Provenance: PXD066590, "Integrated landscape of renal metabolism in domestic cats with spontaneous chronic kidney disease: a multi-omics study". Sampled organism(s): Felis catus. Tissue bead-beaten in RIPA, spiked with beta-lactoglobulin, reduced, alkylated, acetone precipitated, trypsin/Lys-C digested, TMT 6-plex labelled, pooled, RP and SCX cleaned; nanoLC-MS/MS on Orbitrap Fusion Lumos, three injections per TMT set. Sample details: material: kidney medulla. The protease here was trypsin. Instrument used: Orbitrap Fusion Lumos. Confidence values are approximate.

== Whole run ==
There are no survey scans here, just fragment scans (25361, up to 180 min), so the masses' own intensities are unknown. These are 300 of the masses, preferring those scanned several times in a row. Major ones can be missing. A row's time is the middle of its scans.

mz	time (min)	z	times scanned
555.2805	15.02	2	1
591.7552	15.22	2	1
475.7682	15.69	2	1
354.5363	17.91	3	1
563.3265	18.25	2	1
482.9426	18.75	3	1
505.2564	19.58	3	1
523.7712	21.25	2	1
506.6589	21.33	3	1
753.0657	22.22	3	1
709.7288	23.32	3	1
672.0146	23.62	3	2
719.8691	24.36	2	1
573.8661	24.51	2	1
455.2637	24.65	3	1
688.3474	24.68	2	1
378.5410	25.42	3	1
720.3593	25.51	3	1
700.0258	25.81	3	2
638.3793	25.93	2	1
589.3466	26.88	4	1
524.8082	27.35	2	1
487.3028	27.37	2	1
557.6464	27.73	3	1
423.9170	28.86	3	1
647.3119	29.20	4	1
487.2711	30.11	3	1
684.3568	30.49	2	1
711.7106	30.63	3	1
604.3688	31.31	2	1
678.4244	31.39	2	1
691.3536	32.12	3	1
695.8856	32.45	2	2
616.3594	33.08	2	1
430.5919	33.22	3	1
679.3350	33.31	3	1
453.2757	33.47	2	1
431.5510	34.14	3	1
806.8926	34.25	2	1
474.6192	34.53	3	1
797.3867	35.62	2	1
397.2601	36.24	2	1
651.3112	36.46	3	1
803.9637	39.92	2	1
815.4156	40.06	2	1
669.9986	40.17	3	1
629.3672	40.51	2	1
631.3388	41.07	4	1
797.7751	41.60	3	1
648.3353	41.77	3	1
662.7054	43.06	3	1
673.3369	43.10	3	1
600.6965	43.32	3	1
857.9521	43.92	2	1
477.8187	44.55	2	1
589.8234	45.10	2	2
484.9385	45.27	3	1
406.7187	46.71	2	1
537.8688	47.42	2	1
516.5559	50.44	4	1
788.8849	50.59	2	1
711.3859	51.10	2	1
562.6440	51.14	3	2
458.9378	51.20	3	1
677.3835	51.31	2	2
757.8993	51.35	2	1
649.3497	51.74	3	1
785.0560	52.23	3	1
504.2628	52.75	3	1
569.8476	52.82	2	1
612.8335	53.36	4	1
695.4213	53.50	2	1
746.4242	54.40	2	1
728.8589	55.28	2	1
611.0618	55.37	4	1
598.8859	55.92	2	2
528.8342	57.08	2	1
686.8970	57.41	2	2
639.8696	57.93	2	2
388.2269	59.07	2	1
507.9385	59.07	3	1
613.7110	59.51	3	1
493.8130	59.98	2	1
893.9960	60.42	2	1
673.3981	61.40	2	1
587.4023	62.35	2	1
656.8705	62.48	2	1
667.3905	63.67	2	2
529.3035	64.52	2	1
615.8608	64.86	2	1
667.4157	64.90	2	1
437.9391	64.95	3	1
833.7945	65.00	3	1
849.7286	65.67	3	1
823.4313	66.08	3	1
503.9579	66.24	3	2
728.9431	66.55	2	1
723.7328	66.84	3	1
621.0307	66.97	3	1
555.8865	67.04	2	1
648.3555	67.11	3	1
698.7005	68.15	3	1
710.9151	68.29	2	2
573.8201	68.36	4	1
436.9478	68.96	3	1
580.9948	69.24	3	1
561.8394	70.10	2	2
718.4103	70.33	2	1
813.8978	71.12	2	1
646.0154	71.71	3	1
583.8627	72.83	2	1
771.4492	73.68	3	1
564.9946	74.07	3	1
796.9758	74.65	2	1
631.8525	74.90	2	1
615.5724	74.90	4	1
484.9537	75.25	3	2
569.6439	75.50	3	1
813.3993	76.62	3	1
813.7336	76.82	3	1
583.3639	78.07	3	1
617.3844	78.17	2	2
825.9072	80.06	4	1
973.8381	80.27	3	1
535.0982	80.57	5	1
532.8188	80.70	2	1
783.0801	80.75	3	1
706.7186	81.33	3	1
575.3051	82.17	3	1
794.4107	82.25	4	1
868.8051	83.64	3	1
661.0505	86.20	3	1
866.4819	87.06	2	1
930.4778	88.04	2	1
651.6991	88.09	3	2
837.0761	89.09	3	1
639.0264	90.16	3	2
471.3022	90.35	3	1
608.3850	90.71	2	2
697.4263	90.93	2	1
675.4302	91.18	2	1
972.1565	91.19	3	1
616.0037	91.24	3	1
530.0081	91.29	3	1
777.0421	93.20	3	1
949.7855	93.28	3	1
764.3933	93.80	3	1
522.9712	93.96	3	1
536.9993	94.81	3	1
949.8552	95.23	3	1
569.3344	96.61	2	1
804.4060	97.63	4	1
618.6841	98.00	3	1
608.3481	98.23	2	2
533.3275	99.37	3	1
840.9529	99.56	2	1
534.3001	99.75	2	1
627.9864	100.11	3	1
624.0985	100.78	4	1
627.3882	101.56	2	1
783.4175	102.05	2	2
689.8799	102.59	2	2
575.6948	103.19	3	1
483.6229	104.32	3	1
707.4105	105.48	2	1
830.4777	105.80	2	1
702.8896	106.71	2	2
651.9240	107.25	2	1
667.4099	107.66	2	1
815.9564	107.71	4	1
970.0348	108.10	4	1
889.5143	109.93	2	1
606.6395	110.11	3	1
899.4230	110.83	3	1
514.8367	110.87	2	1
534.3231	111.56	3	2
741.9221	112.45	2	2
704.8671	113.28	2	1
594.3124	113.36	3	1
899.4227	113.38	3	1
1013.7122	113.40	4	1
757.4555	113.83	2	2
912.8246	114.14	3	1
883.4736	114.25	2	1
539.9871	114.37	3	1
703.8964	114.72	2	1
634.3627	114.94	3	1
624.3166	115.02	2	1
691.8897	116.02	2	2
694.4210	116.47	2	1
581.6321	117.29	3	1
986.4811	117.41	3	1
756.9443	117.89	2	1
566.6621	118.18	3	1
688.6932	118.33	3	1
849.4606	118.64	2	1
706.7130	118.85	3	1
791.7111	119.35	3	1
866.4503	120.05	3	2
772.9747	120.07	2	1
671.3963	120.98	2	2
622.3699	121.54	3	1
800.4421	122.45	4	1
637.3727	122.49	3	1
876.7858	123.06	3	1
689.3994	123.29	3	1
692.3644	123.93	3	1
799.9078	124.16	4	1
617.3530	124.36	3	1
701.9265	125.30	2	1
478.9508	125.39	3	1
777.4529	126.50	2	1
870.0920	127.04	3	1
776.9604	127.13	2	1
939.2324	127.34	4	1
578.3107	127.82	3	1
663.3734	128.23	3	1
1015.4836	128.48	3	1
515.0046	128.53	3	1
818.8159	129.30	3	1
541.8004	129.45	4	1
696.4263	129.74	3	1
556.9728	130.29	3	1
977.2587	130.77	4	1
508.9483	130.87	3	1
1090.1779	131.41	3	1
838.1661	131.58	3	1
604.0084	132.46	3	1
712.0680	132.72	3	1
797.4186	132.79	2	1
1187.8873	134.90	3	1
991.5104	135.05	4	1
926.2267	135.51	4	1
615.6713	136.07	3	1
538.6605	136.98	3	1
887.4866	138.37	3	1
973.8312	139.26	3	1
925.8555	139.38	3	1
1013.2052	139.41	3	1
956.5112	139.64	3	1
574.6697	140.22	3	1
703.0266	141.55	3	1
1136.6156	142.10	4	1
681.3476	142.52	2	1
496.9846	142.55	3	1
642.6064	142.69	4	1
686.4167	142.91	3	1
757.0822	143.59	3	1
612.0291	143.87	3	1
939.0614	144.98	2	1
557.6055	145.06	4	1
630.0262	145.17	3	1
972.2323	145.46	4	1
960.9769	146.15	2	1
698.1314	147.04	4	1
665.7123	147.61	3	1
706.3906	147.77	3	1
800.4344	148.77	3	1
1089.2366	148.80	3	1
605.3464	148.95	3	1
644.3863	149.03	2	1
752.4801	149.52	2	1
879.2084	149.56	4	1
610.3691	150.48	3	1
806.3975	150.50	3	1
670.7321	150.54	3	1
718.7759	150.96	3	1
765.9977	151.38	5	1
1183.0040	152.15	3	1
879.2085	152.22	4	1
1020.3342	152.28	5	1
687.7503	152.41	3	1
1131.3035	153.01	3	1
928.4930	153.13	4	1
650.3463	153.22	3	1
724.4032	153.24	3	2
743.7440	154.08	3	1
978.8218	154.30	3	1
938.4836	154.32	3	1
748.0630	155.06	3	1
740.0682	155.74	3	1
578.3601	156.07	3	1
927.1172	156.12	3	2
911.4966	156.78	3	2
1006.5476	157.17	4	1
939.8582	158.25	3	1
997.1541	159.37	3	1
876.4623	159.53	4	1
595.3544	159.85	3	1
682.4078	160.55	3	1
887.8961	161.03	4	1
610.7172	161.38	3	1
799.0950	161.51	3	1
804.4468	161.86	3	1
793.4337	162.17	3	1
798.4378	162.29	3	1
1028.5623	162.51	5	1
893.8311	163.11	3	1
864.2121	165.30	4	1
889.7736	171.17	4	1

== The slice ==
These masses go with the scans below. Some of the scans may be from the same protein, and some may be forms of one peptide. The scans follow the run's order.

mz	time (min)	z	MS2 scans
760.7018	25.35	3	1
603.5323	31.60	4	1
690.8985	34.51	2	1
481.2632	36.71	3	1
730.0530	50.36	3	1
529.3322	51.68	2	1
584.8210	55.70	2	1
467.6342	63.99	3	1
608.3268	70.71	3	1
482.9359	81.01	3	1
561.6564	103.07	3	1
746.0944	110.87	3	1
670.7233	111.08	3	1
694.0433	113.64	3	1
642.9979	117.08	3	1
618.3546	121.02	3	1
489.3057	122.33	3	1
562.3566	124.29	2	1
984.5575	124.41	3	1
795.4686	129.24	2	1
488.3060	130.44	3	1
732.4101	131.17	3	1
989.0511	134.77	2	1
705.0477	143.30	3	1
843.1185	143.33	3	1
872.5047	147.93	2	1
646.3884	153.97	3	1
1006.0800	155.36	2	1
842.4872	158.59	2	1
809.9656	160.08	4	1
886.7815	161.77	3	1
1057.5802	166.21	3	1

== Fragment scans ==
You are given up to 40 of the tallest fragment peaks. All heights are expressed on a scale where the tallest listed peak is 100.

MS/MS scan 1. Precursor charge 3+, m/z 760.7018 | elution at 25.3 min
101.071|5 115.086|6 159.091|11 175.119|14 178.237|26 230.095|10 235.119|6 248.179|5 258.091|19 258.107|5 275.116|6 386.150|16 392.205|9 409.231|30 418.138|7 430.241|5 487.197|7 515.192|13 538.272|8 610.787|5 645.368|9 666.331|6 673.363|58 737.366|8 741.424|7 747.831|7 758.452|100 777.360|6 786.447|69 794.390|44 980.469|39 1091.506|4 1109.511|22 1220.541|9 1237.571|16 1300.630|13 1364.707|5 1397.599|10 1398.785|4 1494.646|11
Peptide candidates: unidentified

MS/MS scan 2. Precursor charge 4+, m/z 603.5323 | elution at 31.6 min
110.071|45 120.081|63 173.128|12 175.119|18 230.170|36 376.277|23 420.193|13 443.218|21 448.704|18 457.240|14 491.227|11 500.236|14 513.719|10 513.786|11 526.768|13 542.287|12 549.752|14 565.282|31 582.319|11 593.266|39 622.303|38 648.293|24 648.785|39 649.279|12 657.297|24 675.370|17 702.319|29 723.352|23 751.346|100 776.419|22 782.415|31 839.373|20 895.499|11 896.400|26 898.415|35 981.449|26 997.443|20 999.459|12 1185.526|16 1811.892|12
Peptide candidates:
- [+229.1629]-YGDGEFTVQSTTGHC[+57.0215]VHMR	99%
Source protein: RRM domain-containing protein (HNRNPF, A0ABI7WIR5)
Fragment annotation: y1 = 175.119; y3 = 443.218; y4 = 542.287; y5 = 702.319; y6 = 839.373; y6^2+ = 420.193; y7 = 896.400; y7^2+ = 448.704; y8 = 997.443; y9^2+ = 549.752; y10 = 1185.526; y10^2+ = 593.266; y11^2+ = 657.297; b3 = 565.282; b4 = 622.303; b5 = 751.346; b6 = 898.415; b7 = 999.459; y11-H2O^2+ = 648.293; y11-NH3^2+ = 648.785; a5 = 723.352; H immonium = 110.071; F immonium = 120.081; whole tag = 230.170

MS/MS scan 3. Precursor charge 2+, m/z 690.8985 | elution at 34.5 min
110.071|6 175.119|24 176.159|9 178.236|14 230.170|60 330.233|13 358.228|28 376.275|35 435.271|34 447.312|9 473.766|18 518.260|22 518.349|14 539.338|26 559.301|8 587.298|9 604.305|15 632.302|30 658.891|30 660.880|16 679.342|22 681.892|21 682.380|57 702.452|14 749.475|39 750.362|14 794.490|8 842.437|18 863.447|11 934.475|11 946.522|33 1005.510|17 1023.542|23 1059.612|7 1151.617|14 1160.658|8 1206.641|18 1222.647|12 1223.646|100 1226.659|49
Peptide candidates:
- [+229.1629]-DNQYLAAK[+229.1629]	99%
Source protein: Peptidase M20 dimerisation domain-containing protein (CNDP1, A0ABI7X591)
Fragment annotation: y1 = 376.275; y2 = 447.312; y3 = 518.349; y5 = 794.490; b3 = 587.298; b4 = 750.362; b5 = 863.447; b6 = 934.475; b7 = 1005.510; a3 = 559.301; prec-H2O^2+ = 681.892; prec-NH3^2+ = 682.380; whole tag = 230.170

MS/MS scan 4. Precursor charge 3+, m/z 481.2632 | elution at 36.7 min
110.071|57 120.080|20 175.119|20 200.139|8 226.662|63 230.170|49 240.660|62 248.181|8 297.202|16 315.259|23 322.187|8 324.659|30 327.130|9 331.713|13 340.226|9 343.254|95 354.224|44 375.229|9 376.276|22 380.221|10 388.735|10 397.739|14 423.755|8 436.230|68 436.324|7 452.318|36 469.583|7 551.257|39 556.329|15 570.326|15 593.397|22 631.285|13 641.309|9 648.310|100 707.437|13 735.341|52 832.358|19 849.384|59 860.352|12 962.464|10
Peptide candidates:
- [+229.1629]-LHLNSPDNFR	99%
Source protein: Unconventional myosin-VI (MYO6, A0ABI7XDY8)
Fragment annotation: y1 = 175.119; y2 = 322.187; y3 = 436.230; y4 = 551.257; y5 = 648.310; y5^2+ = 324.659; y6 = 735.341; y7 = 849.384; y8 = 962.464; b1 = 343.254; b2^2+ = 240.660; b3 = 593.397; b3^2+ = 297.202; b4 = 707.437; b4^2+ = 354.224; b5^2+ = 397.739; y5-NH3 = 631.285; y7-NH3 = 832.358; b5-H2O^2+ = 388.735; a1 = 315.259; a2 = 452.318; int PDN = 327.130; H immonium = 110.071; F immonium = 120.080; whole tag = 230.170

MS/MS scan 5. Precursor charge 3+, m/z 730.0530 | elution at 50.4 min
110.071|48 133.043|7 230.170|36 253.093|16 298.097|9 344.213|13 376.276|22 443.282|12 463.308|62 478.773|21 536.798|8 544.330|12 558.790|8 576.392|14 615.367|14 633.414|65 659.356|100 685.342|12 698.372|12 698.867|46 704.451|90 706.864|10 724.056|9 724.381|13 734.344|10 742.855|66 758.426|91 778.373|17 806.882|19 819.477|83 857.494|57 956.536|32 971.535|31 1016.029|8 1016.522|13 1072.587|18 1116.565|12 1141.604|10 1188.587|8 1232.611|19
Peptide candidates:
- [+229.1629]-NVTDVVNTC[+57.0215]HDAGISK[+229.1629]	99%
Source protein: RNA-splicing ligase RtcB homolog (RTCB, A0ABI7ZBM5)
Fragment annotation: y1 = 376.276; y2 = 463.308; y3 = 576.392; y4 = 633.414; y5 = 704.451; y6 = 819.477; y7 = 956.536; y7^2+ = 478.773; y8 = 1116.565; y8^2+ = 558.790; b1 = 344.213; b2 = 443.282; b3 = 544.330; b4 = 659.356; b5 = 758.426; b6 = 857.494; b7 = 971.535; b8 = 1072.587; b9 = 1232.611; b10^2+ = 685.342; b11^2+ = 742.855; b12^2+ = 778.373; b13^2+ = 806.882; y11-H2O^2+ = 706.864; b11-NH3^2+ = 734.344; prec-H2O^3+ = 724.056; prec-NH3^3+ = 724.381; int HD = 253.093; int C[+57.0215]H = 298.097; H immonium = 110.071; C(cam) immonium = 133.043; whole tag = 230.170

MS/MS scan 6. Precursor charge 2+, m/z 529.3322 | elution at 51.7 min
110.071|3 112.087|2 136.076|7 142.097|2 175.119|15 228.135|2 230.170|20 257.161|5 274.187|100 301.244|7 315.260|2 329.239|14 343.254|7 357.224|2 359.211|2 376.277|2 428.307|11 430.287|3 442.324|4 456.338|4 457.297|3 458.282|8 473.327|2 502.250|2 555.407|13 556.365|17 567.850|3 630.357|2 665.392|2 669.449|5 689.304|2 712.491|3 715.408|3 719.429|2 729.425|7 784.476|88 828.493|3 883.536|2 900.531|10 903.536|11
Peptide candidates:
- [+229.1629]-VVQLDVR	80%
Source protein: Apoptosis inducing factor mitochondria associated 1 (AIFM1, A0ABI7W2A8), if the peptide is right
Fragment annotation: y1 = 175.119; y2 = 274.187; y5 = 630.357; y6 = 729.425; b1 = 329.239; b2 = 428.307; b3 = 556.365; b4 = 669.449; b5 = 784.476; y2-NH3 = 257.161; a1 = 301.244; int VQ = 228.135; R-NH3 immonium = 112.087; whole tag = 230.170

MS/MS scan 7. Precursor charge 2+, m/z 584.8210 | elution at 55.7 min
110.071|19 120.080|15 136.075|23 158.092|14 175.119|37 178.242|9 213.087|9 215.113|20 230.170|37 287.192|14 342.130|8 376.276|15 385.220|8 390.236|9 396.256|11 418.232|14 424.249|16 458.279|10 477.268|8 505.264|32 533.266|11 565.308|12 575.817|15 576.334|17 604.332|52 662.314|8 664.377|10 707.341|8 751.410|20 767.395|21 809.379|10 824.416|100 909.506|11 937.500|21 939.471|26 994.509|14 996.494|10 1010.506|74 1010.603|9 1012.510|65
Peptide candidates:
- [+229.1629]-GMSVYGLGR	99%
Source protein: Calponin (CNN3, A0ABI7Y7Y3)
Fragment annotation: y1 = 175.119; y5 = 565.308; y6 = 664.377; y7 = 751.410; b1 = 287.192; b2 = 418.232; b3 = 505.264; b4 = 604.332; b5 = 767.395; b6 = 824.416; b7 = 937.500; y1-NH3 = 158.092; y2-NH3 = 215.113; y4-NH3 = 385.220; a2 = 390.236; a3 = 477.268; a4 = 576.334; a7 = 909.506; prec-H2O^2+ = 575.817; Y immonium = 136.075; whole tag = 230.170

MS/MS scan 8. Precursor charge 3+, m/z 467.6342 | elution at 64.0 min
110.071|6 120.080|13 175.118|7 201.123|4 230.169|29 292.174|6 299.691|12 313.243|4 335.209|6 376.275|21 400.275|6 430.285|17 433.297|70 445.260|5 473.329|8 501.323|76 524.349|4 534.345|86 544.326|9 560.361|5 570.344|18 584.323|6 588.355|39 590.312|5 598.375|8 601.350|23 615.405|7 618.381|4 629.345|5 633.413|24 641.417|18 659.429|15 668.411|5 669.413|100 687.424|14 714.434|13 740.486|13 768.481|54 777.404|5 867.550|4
Peptide candidates:
- [+229.1629]-SLAPAVVTGK[+229.1629]	99%
Source protein: Aquaporin-2 (AQP2, A0ABI8A8N2)
Fragment annotation: y1 = 376.275; y2 = 433.297; y3 = 534.345; y4 = 633.413; b2 = 430.285; b3 = 501.323; b4 = 598.375; b5 = 669.413; b6 = 768.481; b7 = 867.550; y4-H2O = 615.405; a3 = 473.329; a5 = 641.417; a6 = 740.486; int VT = 201.123; whole tag = 230.169

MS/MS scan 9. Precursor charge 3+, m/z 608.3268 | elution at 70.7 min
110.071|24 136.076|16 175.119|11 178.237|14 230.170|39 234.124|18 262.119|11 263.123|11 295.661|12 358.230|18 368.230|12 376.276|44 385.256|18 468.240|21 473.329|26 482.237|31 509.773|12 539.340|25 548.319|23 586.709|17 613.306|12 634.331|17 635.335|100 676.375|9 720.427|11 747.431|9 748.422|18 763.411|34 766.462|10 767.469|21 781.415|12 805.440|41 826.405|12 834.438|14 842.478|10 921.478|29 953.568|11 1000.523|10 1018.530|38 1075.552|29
Peptide candidates:
- [+229.1629]-QYNIGPSASQYPLR	99%
Source protein: Fibronectin (FN1, A0ABI7ZUC0)
Fragment annotation: y1 = 175.119; y3 = 385.256; y4 = 548.319; y5 = 676.375; y6 = 763.411; y8 = 921.478; y9 = 1018.530; y9^2+ = 509.773; y10 = 1075.552; b1 = 358.230; b3 = 635.335; b4 = 748.422; b5 = 805.440; y3-NH3 = 368.230; y9-H2O = 1000.523; a4 = 720.427; Y immonium = 136.076; whole tag = 230.170

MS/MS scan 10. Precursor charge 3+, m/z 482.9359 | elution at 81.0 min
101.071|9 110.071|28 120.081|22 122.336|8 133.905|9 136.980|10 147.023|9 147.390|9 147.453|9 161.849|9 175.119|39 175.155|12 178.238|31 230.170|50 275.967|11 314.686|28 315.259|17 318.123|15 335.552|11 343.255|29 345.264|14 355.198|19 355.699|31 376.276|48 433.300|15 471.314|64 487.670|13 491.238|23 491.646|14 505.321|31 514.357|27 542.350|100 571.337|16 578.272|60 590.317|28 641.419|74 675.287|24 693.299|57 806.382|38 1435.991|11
Peptide candidates:
- [+229.1629]-IQAVIDSGVC[+57.0215]R	99%
Source protein: Importin subunit alpha (KPNA5, A0ABI7XM86)
Fragment annotation: y1 = 175.119; y4 = 491.238; y5 = 578.272; y6 = 693.299; y7 = 806.382; b1 = 343.255; b2 = 471.314; b3 = 542.350; b4 = 641.419; y2-NH3 = 318.123; y6-H2O = 675.287; a1 = 315.259; a3 = 514.357; Q immonium = 101.071; whole tag = 230.170

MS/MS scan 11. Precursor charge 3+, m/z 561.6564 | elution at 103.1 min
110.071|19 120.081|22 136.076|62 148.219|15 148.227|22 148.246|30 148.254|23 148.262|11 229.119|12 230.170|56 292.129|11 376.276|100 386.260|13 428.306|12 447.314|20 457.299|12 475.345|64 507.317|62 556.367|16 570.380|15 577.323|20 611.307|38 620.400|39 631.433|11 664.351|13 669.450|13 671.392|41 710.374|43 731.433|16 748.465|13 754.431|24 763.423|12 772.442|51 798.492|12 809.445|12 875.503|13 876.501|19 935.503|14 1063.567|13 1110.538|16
Peptide candidates:
- [+229.1629]-VVQDTYQIMK[+229.1629]	99%
Source protein: Hepatocyte growth factor-regulated tyrosine kinase substrate (HGS, A0ABI7ZP91)
Fragment annotation: y1 = 376.276; y2 = 507.317; y3 = 620.400; y4 = 748.465; b2 = 428.306; b3 = 556.367; b4 = 671.392; b5 = 772.442; b6 = 935.503; b7 = 1063.567; y4-NH3 = 731.433; b5-H2O = 754.431; int YQ = 292.129; Y immonium = 136.076; whole tag = 230.170

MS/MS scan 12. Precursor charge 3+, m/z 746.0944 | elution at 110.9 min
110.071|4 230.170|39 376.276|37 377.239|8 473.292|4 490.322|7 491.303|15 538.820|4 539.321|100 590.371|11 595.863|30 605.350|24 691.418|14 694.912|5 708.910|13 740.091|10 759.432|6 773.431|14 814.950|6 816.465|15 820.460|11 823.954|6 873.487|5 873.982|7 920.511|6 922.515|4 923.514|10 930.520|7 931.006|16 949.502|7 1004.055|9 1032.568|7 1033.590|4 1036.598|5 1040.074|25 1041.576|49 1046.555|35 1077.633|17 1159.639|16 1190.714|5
Peptide candidates:
- [+229.1629]-FLDK[+229.1629]DLPEETVDK[+229.1629]	99%
Source protein: Sulfotransferase (LOC101086557, A0ABI7X3L8)
Fragment annotation: y1 = 376.276; y2 = 491.303; y3 = 590.371; y4 = 691.418; y5 = 820.460; y6 = 949.502; y7 = 1046.555; y8 = 1159.639; y10^2+ = 816.465; y11^2+ = 873.982; y12^2+ = 930.520; b1 = 377.239; b2 = 490.322; b3 = 605.350; b5 = 1077.633; b5^2+ = 539.321; b6 = 1190.714; b6^2+ = 595.863; b8^2+ = 708.910; b9^2+ = 773.431; b10^2+ = 823.954; b11^2+ = 873.487; b12^2+ = 931.006; y2-H2O = 473.292; b10-H2O^2+ = 814.950; prec-H2O^3+ = 740.091; whole tag = 230.170

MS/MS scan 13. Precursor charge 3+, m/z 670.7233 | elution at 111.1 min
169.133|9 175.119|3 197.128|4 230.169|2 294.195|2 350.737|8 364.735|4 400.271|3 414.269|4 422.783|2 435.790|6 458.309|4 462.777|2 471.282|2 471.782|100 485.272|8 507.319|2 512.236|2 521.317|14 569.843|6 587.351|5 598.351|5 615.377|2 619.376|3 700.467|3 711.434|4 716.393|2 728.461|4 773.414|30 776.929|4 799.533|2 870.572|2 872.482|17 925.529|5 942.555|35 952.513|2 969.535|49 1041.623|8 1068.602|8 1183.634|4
Peptide candidates:
- [+229.1629]-RTGAIVDVPVGEELLGR	99%
Source protein: ATP synthase subunit alpha (ATP5F1A, A0ABI7YD11)
Fragment annotation: y1 = 175.119; y4 = 458.309; y5 = 587.351; y6 = 716.393; y7 = 773.414; y8 = 872.482; y9 = 969.535; y9^2+ = 485.272; y10 = 1068.602; y11 = 1183.634; b4 = 615.377; b5 = 728.461; b5^2+ = 364.735; b6^2+ = 414.269; b7 = 942.555; b7^2+ = 471.782; b8 = 1041.623; b8^2+ = 521.317; b9^2+ = 569.843; b10^2+ = 619.376; b13^2+ = 776.929; y9-NH3 = 952.513; b4-NH3 = 598.351; b5-NH3 = 711.434; b7-NH3 = 925.529; b7-H2O^2+ = 462.777; a5 = 700.467; int VP-CO = 169.133; int VP = 197.128; int PVGEE = 512.236; whole tag = 230.169

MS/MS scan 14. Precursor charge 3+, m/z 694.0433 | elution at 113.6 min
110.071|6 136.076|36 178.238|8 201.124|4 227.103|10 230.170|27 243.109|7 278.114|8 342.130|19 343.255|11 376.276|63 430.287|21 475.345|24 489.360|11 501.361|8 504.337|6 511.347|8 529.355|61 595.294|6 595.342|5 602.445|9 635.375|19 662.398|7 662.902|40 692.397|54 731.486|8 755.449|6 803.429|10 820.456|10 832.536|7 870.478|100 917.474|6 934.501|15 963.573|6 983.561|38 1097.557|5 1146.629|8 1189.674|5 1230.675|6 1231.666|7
Peptide candidates:
- [+229.1629]-ISVPEDIYNQGC[+57.0215]VK[+229.1629]	99%
Source protein: acetyl-CoA carboxylase (ACACB, A0ABI8AE72)
Fragment annotation: y1 = 376.276; y2 = 475.345; y3 = 635.375; y4 = 692.397; y5 = 820.456; y6 = 934.501; y7 = 1097.557; b1 = 343.255; b2 = 430.287; b3 = 529.355; b5 = 755.449; b6 = 870.478; b7 = 983.561; b8 = 1146.629; y5-NH3 = 803.429; y6-NH3 = 917.474; b3-H2O = 511.347; a3 = 501.361; int PE = 227.103; int NQ = 243.109; int YN = 278.114; int PED = 342.130; Y immonium = 136.076; whole tag = 230.170

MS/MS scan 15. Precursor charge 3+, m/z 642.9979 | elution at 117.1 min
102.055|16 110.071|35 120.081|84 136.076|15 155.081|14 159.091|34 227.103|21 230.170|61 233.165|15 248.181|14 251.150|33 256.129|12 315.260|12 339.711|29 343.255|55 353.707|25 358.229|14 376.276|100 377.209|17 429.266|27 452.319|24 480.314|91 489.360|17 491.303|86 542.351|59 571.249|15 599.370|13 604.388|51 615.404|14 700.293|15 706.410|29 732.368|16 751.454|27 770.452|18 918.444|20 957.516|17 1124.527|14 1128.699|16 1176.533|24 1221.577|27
Peptide candidates:
- LHPEPGTWEEFLDK[+229.1629]	99%
Source protein: Sulfotransferase (LOC101086557, A0ABI7X3L8)
Fragment annotation: y1 = 376.276; y2 = 491.303; y3 = 604.388; y4 = 751.454; b2 = 251.150; b7 = 732.368; b8 = 918.444; b10 = 1176.533; int PG = 155.081; int PE = 227.103; int PGT = 256.129; int PGTWE = 571.249; int PGTWEE = 700.293; E immonium = 102.055; H immonium = 110.071; F immonium = 120.081; W immonium = 159.091; whole tag = 230.170

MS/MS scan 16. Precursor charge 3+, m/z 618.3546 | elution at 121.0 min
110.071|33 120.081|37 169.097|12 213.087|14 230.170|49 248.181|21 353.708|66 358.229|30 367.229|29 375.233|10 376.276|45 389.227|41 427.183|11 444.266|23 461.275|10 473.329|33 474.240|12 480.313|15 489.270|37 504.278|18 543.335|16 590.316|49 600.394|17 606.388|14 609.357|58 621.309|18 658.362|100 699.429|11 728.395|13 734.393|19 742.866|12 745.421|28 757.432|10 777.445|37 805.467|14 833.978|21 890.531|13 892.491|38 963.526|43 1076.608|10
Peptide candidates:
- [+229.1629]-HLEPALAFQLELSR	99%
Source protein: acetyl-CoA carboxylase (ACACB, A0ABI8AE72)
Fragment annotation: y3 = 375.233; y4 = 504.278; y6 = 745.421; y7 = 892.491; y8 = 963.526; y9 = 1076.608; b1 = 367.229; b2 = 480.313; b3 = 609.357; b4^2+ = 353.708; b5 = 777.445; b5^2+ = 389.227; b6 = 890.531; y6-NH3 = 728.395; int PA = 169.097; H immonium = 110.071; F immonium = 120.081; whole tag = 230.170

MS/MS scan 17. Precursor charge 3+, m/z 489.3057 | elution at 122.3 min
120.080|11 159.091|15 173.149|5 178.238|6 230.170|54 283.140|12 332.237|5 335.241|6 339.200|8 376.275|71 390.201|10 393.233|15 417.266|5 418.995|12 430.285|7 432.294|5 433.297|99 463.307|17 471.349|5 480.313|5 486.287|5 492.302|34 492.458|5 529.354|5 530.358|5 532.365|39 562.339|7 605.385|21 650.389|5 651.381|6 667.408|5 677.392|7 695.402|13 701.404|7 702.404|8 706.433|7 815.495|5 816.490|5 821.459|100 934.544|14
Peptide candidates:
- [+229.1629]-YVITDIVGK[+229.1629]	99%
Source protein: acetyl-CoA carboxylase (ACACB, A0ABI8AE72)
Fragment annotation: y1 = 376.275; y2 = 433.297; y3 = 532.365; b1 = 393.233; b2 = 492.302; b3 = 605.385; b4 = 706.433; b5 = 821.459; b6 = 934.544; whole tag = 230.170

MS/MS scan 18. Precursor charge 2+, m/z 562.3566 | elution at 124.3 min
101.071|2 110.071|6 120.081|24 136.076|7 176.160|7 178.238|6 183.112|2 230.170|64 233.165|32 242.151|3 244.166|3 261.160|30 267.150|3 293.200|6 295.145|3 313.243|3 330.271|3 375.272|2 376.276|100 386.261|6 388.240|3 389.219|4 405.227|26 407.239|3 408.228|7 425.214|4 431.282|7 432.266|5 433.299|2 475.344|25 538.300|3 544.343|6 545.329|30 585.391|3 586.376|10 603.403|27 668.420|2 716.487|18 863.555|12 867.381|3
Peptide candidates: none found

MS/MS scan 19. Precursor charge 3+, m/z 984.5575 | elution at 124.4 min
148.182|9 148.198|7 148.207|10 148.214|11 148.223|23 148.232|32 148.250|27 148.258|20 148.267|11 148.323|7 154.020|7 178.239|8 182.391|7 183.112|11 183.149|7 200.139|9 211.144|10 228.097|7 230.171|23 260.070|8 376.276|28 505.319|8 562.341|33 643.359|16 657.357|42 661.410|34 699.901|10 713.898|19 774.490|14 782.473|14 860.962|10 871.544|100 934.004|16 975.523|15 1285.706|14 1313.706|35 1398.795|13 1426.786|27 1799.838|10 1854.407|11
Peptide candidates:
- [+229.1629]-VRPAEPFTGELPSQQTLPIVGEK[+229.1629]	90%
Source protein: acetyl-CoA carboxylase (ACACB, A0ABI8AE72)
Fragment annotation: y1 = 376.276; y2 = 505.319; y3 = 562.341; y4 = 661.410; y5 = 774.490; y6 = 871.544; b5 = 782.473; b10 = 1313.706; b10^2+ = 657.357; b11 = 1426.786; b11^2+ = 713.898; b15^2+ = 934.004; b14-H2O^2+ = 860.962; b16-H2O^2+ = 975.523; a10 = 1285.706; a11 = 1398.795; int LP-CO = 183.149; int LP = 211.144; whole tag = 230.171

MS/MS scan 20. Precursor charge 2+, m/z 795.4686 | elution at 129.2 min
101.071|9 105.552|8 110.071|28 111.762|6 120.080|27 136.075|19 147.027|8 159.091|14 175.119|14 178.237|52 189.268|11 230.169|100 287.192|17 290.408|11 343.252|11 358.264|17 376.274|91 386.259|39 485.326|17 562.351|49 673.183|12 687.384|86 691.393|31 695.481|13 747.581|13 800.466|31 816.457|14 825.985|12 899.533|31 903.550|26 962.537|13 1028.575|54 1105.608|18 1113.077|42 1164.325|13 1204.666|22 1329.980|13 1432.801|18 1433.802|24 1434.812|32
Peptide candidates:
- [+229.1629]-GVVSDIVEWK[+229.1629]	99%
Source protein: acetyl-CoA carboxylase (ACACB, A0ABI8AE72)
Fragment annotation: y1 = 376.274; y2 = 562.351; y3 = 691.393; y5 = 903.550; y7 = 1105.608; y8 = 1204.666; b1 = 287.192; b2 = 386.259; b3 = 485.326; b5 = 687.384; b6 = 800.466; b7 = 899.533; b8 = 1028.575; a2 = 358.264; W immonium = 159.091; whole tag = 230.169

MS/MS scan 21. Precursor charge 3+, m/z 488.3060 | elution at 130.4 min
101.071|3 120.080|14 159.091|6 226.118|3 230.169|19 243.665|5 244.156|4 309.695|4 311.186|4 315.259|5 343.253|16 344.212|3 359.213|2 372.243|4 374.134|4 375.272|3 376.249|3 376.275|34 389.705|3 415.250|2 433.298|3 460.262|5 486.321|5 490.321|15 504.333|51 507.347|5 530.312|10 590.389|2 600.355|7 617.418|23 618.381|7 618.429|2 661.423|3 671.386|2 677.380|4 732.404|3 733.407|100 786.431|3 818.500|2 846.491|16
Peptide candidates:
- [+229.1629]-IFQDIIQK[+229.1629]	99%
Source protein: Peptidase M20 dimerisation domain-containing protein (CNDP1, A0ABI7X591)
Fragment annotation: y1 = 376.275; y2 = 504.333; y3 = 617.418; b1 = 343.253; b2 = 490.321; b3 = 618.381; b4 = 733.407; b5 = 846.491; y2-H2O = 486.321; y2-NH3^2+ = 244.156; a1 = 315.259; a3 = 590.389; a5 = 818.500; Q immonium = 101.071; F immonium = 120.080; whole tag = 230.169

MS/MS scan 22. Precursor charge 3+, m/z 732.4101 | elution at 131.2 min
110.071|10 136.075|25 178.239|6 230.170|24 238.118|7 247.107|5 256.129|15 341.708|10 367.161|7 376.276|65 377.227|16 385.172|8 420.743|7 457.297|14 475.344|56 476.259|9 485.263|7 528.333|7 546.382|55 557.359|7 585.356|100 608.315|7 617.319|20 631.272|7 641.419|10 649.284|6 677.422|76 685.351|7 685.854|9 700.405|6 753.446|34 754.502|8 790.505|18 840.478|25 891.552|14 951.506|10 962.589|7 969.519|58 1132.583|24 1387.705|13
Peptide candidates:
- [+229.1629]-NLQPASEYTATLMAVK[+229.1629]	99%
Source protein: Fibronectin (FN1, A0ABI7ZUC0)
Fragment annotation: y1 = 376.276; y2 = 475.344; y3 = 546.382; y4 = 677.422; y5 = 790.505; y6 = 891.552; y7 = 962.589; b2 = 457.297; b3 = 585.356; b5 = 753.446; b6 = 840.478; b7 = 969.519; b8 = 1132.583; b7-H2O = 951.506; b11-H2O = 1387.705; a3 = 557.359; int PAS-H2O = 238.118; int PAS = 256.129; int PASE = 385.172; int PASEYT = 649.284; Y immonium = 136.075; whole tag = 230.170

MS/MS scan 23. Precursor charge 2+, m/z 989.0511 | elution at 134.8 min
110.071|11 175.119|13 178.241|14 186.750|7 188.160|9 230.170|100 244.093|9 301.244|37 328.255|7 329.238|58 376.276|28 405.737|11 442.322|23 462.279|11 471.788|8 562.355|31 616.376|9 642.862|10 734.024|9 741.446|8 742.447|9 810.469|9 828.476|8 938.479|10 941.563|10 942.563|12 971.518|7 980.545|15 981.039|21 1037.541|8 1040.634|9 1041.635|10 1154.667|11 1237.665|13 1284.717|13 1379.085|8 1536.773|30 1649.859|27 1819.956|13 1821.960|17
Peptide candidates:
- [+229.1629]-VIGNQSLVNELAFTSR	99%
Source protein: Enoyl-CoA hydratase 1 (ECH1, A0ABI8AAK7)
Fragment annotation: y1 = 175.119; b1 = 329.238; b2 = 442.322; b5 = 741.446; b6 = 828.476; b7 = 941.563; b8 = 1040.634; b9 = 1154.667; b6-H2O = 810.469; a1 = 301.244; prec-NH3^2+ = 980.545; whole tag = 230.170; b7 iso1 = 942.563; prec-NH3^2+ iso1 = 981.039; b8 iso1 = 1041.635

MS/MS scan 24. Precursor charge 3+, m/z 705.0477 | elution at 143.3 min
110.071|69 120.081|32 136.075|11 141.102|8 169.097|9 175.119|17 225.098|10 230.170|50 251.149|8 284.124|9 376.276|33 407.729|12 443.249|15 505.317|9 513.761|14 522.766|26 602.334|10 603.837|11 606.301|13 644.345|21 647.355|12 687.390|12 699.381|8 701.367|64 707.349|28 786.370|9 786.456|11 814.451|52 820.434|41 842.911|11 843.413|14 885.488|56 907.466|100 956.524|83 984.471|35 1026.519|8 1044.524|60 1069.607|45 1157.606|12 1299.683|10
Peptide candidates:
- [+229.1629]-VEADGLAALHSLTAC[+57.0215]LSR	99%
Source protein: MMS19 nucleotide excision repair protein (MMS19, A0ABI7Y4T0)
Fragment annotation: y1 = 175.119; y5 = 606.301; y6 = 707.349; y7 = 820.434; y8 = 907.466; y9 = 1044.524; y9^2+ = 522.766; y10 = 1157.606; y12 = 1299.683; b4 = 644.345; b5 = 701.367; b6 = 814.451; b7 = 885.488; b8 = 956.524; b9 = 1069.607; b10^2+ = 603.837; b11^2+ = 647.355; y9-H2O = 1026.519; y9-H2O^2+ = 513.761; a6 = 786.456; int HS = 225.098; int LH = 251.149; H immonium = 110.071; whole tag = 230.170

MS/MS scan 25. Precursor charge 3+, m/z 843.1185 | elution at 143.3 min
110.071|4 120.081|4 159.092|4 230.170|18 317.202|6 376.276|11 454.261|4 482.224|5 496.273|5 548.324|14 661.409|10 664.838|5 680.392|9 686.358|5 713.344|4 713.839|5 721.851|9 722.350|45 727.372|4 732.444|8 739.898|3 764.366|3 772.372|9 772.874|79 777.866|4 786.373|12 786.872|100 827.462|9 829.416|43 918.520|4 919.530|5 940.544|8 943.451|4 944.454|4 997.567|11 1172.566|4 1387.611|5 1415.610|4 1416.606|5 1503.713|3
Peptide candidates:
- [+229.1629]-HEIAFLGPPSEAMWALGDK[+229.1629]	99%
Source protein: acetyl-CoA carboxylase (ACACB, A0ABI8AE72)
Fragment annotation: y1 = 376.276; y3 = 548.324; y4 = 661.409; y5 = 732.444; y6 = 918.520; b2 = 496.273; b4 = 680.392; b5 = 827.462; b6 = 940.544; b7 = 997.567; b12^2+ = 739.898; int PPSEA = 482.224; H immonium = 110.071; F immonium = 120.081; W immonium = 159.092; whole tag = 230.170

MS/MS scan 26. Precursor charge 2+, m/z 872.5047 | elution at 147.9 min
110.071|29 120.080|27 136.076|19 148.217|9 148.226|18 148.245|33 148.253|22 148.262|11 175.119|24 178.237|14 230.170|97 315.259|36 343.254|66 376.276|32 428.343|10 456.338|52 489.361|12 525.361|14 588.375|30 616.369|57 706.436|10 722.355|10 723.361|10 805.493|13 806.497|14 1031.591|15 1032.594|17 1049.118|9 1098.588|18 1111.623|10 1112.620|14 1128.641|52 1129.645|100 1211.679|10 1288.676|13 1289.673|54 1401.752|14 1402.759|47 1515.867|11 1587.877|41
Peptide candidates:
- [+229.1629]-LLC[+57.0215]PPETGLFLVR	99%
Source protein: Tyrosine-protein kinase (CSK, A0ABI8A1D8)
Fragment annotation: y1 = 175.119; y7 = 805.493; y9 = 1031.591; y10 = 1128.641; y11 = 1288.676; y12 = 1401.752; b1 = 343.254; b2 = 456.338; b3 = 616.369; y10-NH3 = 1111.623; a1 = 315.259; a2 = 428.343; a3 = 588.375; F immonium = 120.080; whole tag = 230.170; y9 iso1 = 1032.594; y10-NH3 iso1 = 1112.620

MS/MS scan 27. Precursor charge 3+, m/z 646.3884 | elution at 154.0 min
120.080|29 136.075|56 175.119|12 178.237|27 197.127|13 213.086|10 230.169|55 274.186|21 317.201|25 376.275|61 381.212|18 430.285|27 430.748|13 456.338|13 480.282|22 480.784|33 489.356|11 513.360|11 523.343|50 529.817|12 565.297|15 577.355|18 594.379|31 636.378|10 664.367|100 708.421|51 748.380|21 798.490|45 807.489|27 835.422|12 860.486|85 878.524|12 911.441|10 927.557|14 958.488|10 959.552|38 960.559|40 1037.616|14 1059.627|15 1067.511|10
Peptide candidates:
- [+229.1629]-MFGVPVVVAVNAFK[+229.1629] at M+1	99%
Source protein: C-1-tetrahydrofolate synthase, cytoplasmic (MTHFD1, A0ABI8A560)
Fragment annotation: y1 = 376.275; y2 = 523.343; y3 = 594.379; y4 = 708.421; y5 = 807.489; y6 = 878.524; b3 = 565.297; b4 = 664.367; b6 = 860.486; b7 = 959.552; y3-NH3 = 577.355; y7-NH3 = 960.559; y7-NH3^2+ = 480.784; y8-NH3 = 1059.627; a2 = 480.282; int VP = 197.127; F immonium = 120.080; whole tag = 230.169

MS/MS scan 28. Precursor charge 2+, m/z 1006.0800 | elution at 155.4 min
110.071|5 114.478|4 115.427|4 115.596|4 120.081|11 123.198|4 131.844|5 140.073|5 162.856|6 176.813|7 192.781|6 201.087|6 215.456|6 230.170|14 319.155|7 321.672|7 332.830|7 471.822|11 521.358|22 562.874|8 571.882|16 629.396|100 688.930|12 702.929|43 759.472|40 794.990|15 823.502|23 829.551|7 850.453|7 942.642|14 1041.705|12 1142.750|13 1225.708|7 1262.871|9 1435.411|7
Peptide candidates:
- [+229.1629]-LK[+229.1629]EIVTN[+0.9840]FLAGFEA	99%
Source protein: ATP synthase subunit alpha (ATP5F1A, A0ABI7YD11)
Fragment annotation: b3 = 829.551; b4 = 942.642; b5 = 1041.705; b6 = 1142.750; b7^2+ = 629.396; b8^2+ = 702.929; b9^2+ = 759.472; b10^2+ = 794.990; b11^2+ = 823.502; y2-H2O = 201.087; F immonium = 120.081; whole tag = 230.170

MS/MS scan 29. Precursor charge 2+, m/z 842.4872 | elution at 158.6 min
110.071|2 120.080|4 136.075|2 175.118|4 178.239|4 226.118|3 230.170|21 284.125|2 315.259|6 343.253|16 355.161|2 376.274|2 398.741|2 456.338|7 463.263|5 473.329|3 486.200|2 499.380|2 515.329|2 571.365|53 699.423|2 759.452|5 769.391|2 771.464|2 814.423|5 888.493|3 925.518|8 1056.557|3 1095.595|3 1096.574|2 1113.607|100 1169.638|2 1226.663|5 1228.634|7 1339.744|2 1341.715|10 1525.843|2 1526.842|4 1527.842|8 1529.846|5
Peptide candidates:
- [+229.1629]-LLDPQEMLGLLGR	99%
Source protein: NADPH:adrenodoxin oxidoreductase, mitochondrial (FDXR, A0ABI8AL56)
Fragment annotation: y1 = 175.118; y5 = 515.329; y7 = 759.452; y8 = 888.493; y10 = 1113.607; y11 = 1228.634; y12 = 1341.715; b1 = 343.253; b2 = 456.338; b3 = 571.365; b6 = 925.518; b7 = 1056.557; b8 = 1169.638; b9 = 1226.663; b10 = 1339.744; y10-H2O = 1095.595; y10-NH3 = 1096.574; a1 = 315.259; int PQ = 226.118; int PQE = 355.161; int PQEM = 486.200; whole tag = 230.170

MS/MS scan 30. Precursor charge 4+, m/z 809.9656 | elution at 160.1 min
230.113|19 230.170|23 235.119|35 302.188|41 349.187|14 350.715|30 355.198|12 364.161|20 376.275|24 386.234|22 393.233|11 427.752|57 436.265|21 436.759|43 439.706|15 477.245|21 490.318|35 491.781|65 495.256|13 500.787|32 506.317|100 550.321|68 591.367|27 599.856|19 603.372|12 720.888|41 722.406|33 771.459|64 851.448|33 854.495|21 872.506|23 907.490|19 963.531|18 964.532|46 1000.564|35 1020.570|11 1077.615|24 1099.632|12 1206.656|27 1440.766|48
Peptide candidates:
- [+229.1629]-YLPPATQVVLISATLPHEILEMTNK[+229.1629]	99%
Source protein: RNA helicase (EIF4A3, A0ABI7Z4L7)
Fragment annotation: y1 = 376.275; y2 = 490.318; y3 = 591.367; y4 = 722.406; y5 = 851.448; y6 = 964.532; y7 = 1077.615; y8 = 1206.656; y10 = 1440.766; y10^2+ = 720.888; y15^2+ = 963.531; b1 = 393.233; b2 = 506.317; b3 = 603.372; b5 = 771.459; b6 = 872.506; b7 = 1000.564; b8 = 1099.632; b6-H2O = 854.495; int TQ = 230.113; int PH = 235.119; int PHE = 364.161; int LPHE = 477.245; int PPATQ = 495.256; whole tag = 230.170

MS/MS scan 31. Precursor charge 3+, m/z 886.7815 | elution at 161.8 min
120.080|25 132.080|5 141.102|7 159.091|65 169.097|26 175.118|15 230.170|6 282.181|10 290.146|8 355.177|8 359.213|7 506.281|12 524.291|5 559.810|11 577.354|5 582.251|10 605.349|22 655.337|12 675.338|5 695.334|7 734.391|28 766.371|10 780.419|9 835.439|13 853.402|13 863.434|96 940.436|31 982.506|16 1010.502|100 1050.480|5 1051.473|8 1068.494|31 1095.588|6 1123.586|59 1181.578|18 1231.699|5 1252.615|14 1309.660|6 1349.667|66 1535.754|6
Peptide candidates:
- [+229.1629]-EFVEEFIWPAIQSSALYEDR	99%
Source protein: argininosuccinate synthase (ASS1, A0ABI7Y4R5)
Fragment annotation: y1 = 175.118; y2 = 290.146; y4 = 582.251; y5 = 695.334; y6 = 766.371; y7 = 853.402; y8 = 940.436; y9 = 1068.494; y10 = 1181.578; y11 = 1252.615; y12 = 1349.667; y12^2+ = 675.338; y13 = 1535.754; b1 = 359.213; b2 = 506.281; b3 = 605.349; b4 = 734.391; b5 = 863.434; b6 = 1010.502; b7 = 1123.586; b8 = 1309.660; y9-H2O = 1050.480; y9-NH3 = 1051.473; a3 = 577.354; a5 = 835.439; a6 = 982.506; a7 = 1095.588; int PA-CO = 141.102; int PA = 169.097; int PAI = 282.181; int WPA = 355.177; F immonium = 120.080; W immonium = 159.091; whole tag = 230.170

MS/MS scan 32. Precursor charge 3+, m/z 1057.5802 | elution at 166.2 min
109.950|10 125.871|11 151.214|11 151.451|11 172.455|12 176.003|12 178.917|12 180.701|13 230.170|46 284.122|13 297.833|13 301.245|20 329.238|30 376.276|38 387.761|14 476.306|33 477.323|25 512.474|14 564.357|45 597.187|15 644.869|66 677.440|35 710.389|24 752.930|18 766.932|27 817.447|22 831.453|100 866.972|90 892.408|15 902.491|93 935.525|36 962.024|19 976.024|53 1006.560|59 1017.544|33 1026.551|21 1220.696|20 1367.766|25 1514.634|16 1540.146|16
Peptide candidates:
- [+229.1629]-VFPNK[+229.1629]EDMLEAAFTLAEEISTK[+229.1629]	99%
Source protein: Enoyl-CoA hydratase 1 (ECH1, A0ABI8AAK7)
Fragment annotation: y1 = 376.276; y2 = 477.323; y3 = 564.357; y4 = 677.440; y6 = 935.525; y7 = 1006.560; y9 = 1220.696; y10 = 1367.766; b1 = 329.238; b2 = 476.306; b7^2+ = 644.869; b8^2+ = 710.389; b9^2+ = 766.932; b10^2+ = 831.453; b11^2+ = 866.972; b12^2+ = 902.491; b13^2+ = 976.024; b14^2+ = 1026.551; b14-H2O^2+ = 1017.544; a1 = 301.245; whole tag = 230.170

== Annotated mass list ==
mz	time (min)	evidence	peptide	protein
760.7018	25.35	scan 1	unknown	-
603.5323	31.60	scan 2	[+229.1629]-YGDGEFTVQSTTGHC[+57.0215]VHMR	HNRNPF
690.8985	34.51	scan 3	[+229.1629]-DNQYLAAK[+229.1629]	CNDP1
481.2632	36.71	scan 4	[+229.1629]-LHLNSPDNFR	MYO6
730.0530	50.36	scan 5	[+229.1629]-NVTDVVNTC[+57.0215]HDAGISK[+229.1629]	RTCB
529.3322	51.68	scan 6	[+229.1629]-VVQLDVR (uncertain)	AIFM1, if the peptide is right
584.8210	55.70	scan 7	[+229.1629]-GMSVYGLGR	CNN3
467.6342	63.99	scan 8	[+229.1629]-SLAPAVVTGK[+229.1629]	AQP2
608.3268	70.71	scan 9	[+229.1629]-QYNIGPSASQYPLR	FN1
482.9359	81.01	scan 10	[+229.1629]-IQAVIDSGVC[+57.0215]R	KPNA5
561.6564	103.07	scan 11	[+229.1629]-VVQDTYQIMK[+229.1629]	HGS
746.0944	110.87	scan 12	[+229.1629]-FLDK[+229.1629]DLPEETVDK[+229.1629]	Sulfotransferase (A0ABI7X3L8)
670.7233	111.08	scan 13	[+229.1629]-RTGAIVDVPVGEELLGR	ATP5F1A
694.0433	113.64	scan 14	[+229.1629]-ISVPEDIYNQGC[+57.0215]VK[+229.1629]	ACACB
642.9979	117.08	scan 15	LHPEPGTWEEFLDK[+229.1629]	Sulfotransferase (A0ABI7X3L8)
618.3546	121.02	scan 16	[+229.1629]-HLEPALAFQLELSR	ACACB
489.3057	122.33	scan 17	[+229.1629]-YVITDIVGK[+229.1629]	ACACB
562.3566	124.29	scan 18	unknown	-
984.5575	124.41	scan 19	[+229.1629]-VRPAEPFTGELPSQQTLPIVGEK[+229.1629]	ACACB
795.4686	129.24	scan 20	[+229.1629]-GVVSDIVEWK[+229.1629]	ACACB
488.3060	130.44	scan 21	[+229.1629]-IFQDIIQK[+229.1629]	CNDP1
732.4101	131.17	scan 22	[+229.1629]-NLQPASEYTATLMAVK[+229.1629]	FN1
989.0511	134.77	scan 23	[+229.1629]-VIGNQSLVNELAFTSR	ECH1
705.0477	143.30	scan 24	[+229.1629]-VEADGLAALHSLTAC[+57.0215]LSR	MMS19
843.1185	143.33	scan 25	[+229.1629]-HEIAFLGPPSEAMWALGDK[+229.1629]	ACACB
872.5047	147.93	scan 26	[+229.1629]-LLC[+57.0215]PPETGLFLVR	CSK
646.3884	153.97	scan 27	[+229.1629]-MFGVPVVVAVNAFK[+229.1629] at M+1	MTHFD1
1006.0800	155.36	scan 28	[+229.1629]-LK[+229.1629]EIVTN[+0.9840]FLAGFEA	ATP5F1A
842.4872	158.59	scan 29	[+229.1629]-LLDPQEMLGLLGR	FDXR
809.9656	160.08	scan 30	[+229.1629]-YLPPATQVVLISATLPHEILEMTNK[+229.1629]	EIF4A3
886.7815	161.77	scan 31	[+229.1629]-EFVEEFIWPAIQSSALYEDR	ASS1
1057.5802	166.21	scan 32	[+229.1629]-VFPNK[+229.1629]EDMLEAAFTLAEEISTK[+229.1629]	ECH1

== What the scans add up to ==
- Scans 3 and 21: 2 peptides of Peptidase M20 dimerisation domain-containing protein (CNDP1, A0ABI7X591). These scans cover residues 401-408 and 433-440 of its 515 residues.
- Scans 9 and 22: 2 peptides of Fibronectin (FN1, A0ABI7ZUC0). These scans cover residues 1041-1070 of its 2475 residues.
- Scans 12 and 15: 2 peptides of Sulfotransferase (LOC101086557, A0ABI7X3L8). These scans cover residues 148-161 and 210-222 of its 295 residues.
- Scans 13 and 28: 2 peptides of ATP synthase subunit alpha (ATP5F1A, A0ABI7YD11). These scans cover residues 133-149 and 540-553 of its 553 residues.
- Scans 14, 16, 17, 19, 20 and 25: 6 peptides of acetyl-CoA carboxylase (ACACB, A0ABI8AE72). These scans cover residues 365-383, 420-433, 967-989, 1489-1502, 1889-1897 and 2309-2318 of its 2456 residues.
- Scans 23 and 32: 2 peptides of Enoyl-CoA hydratase 1 (ECH1, A0ABI8AAK7). These scans cover residues 207-222 and 238-259 of its 320 residues.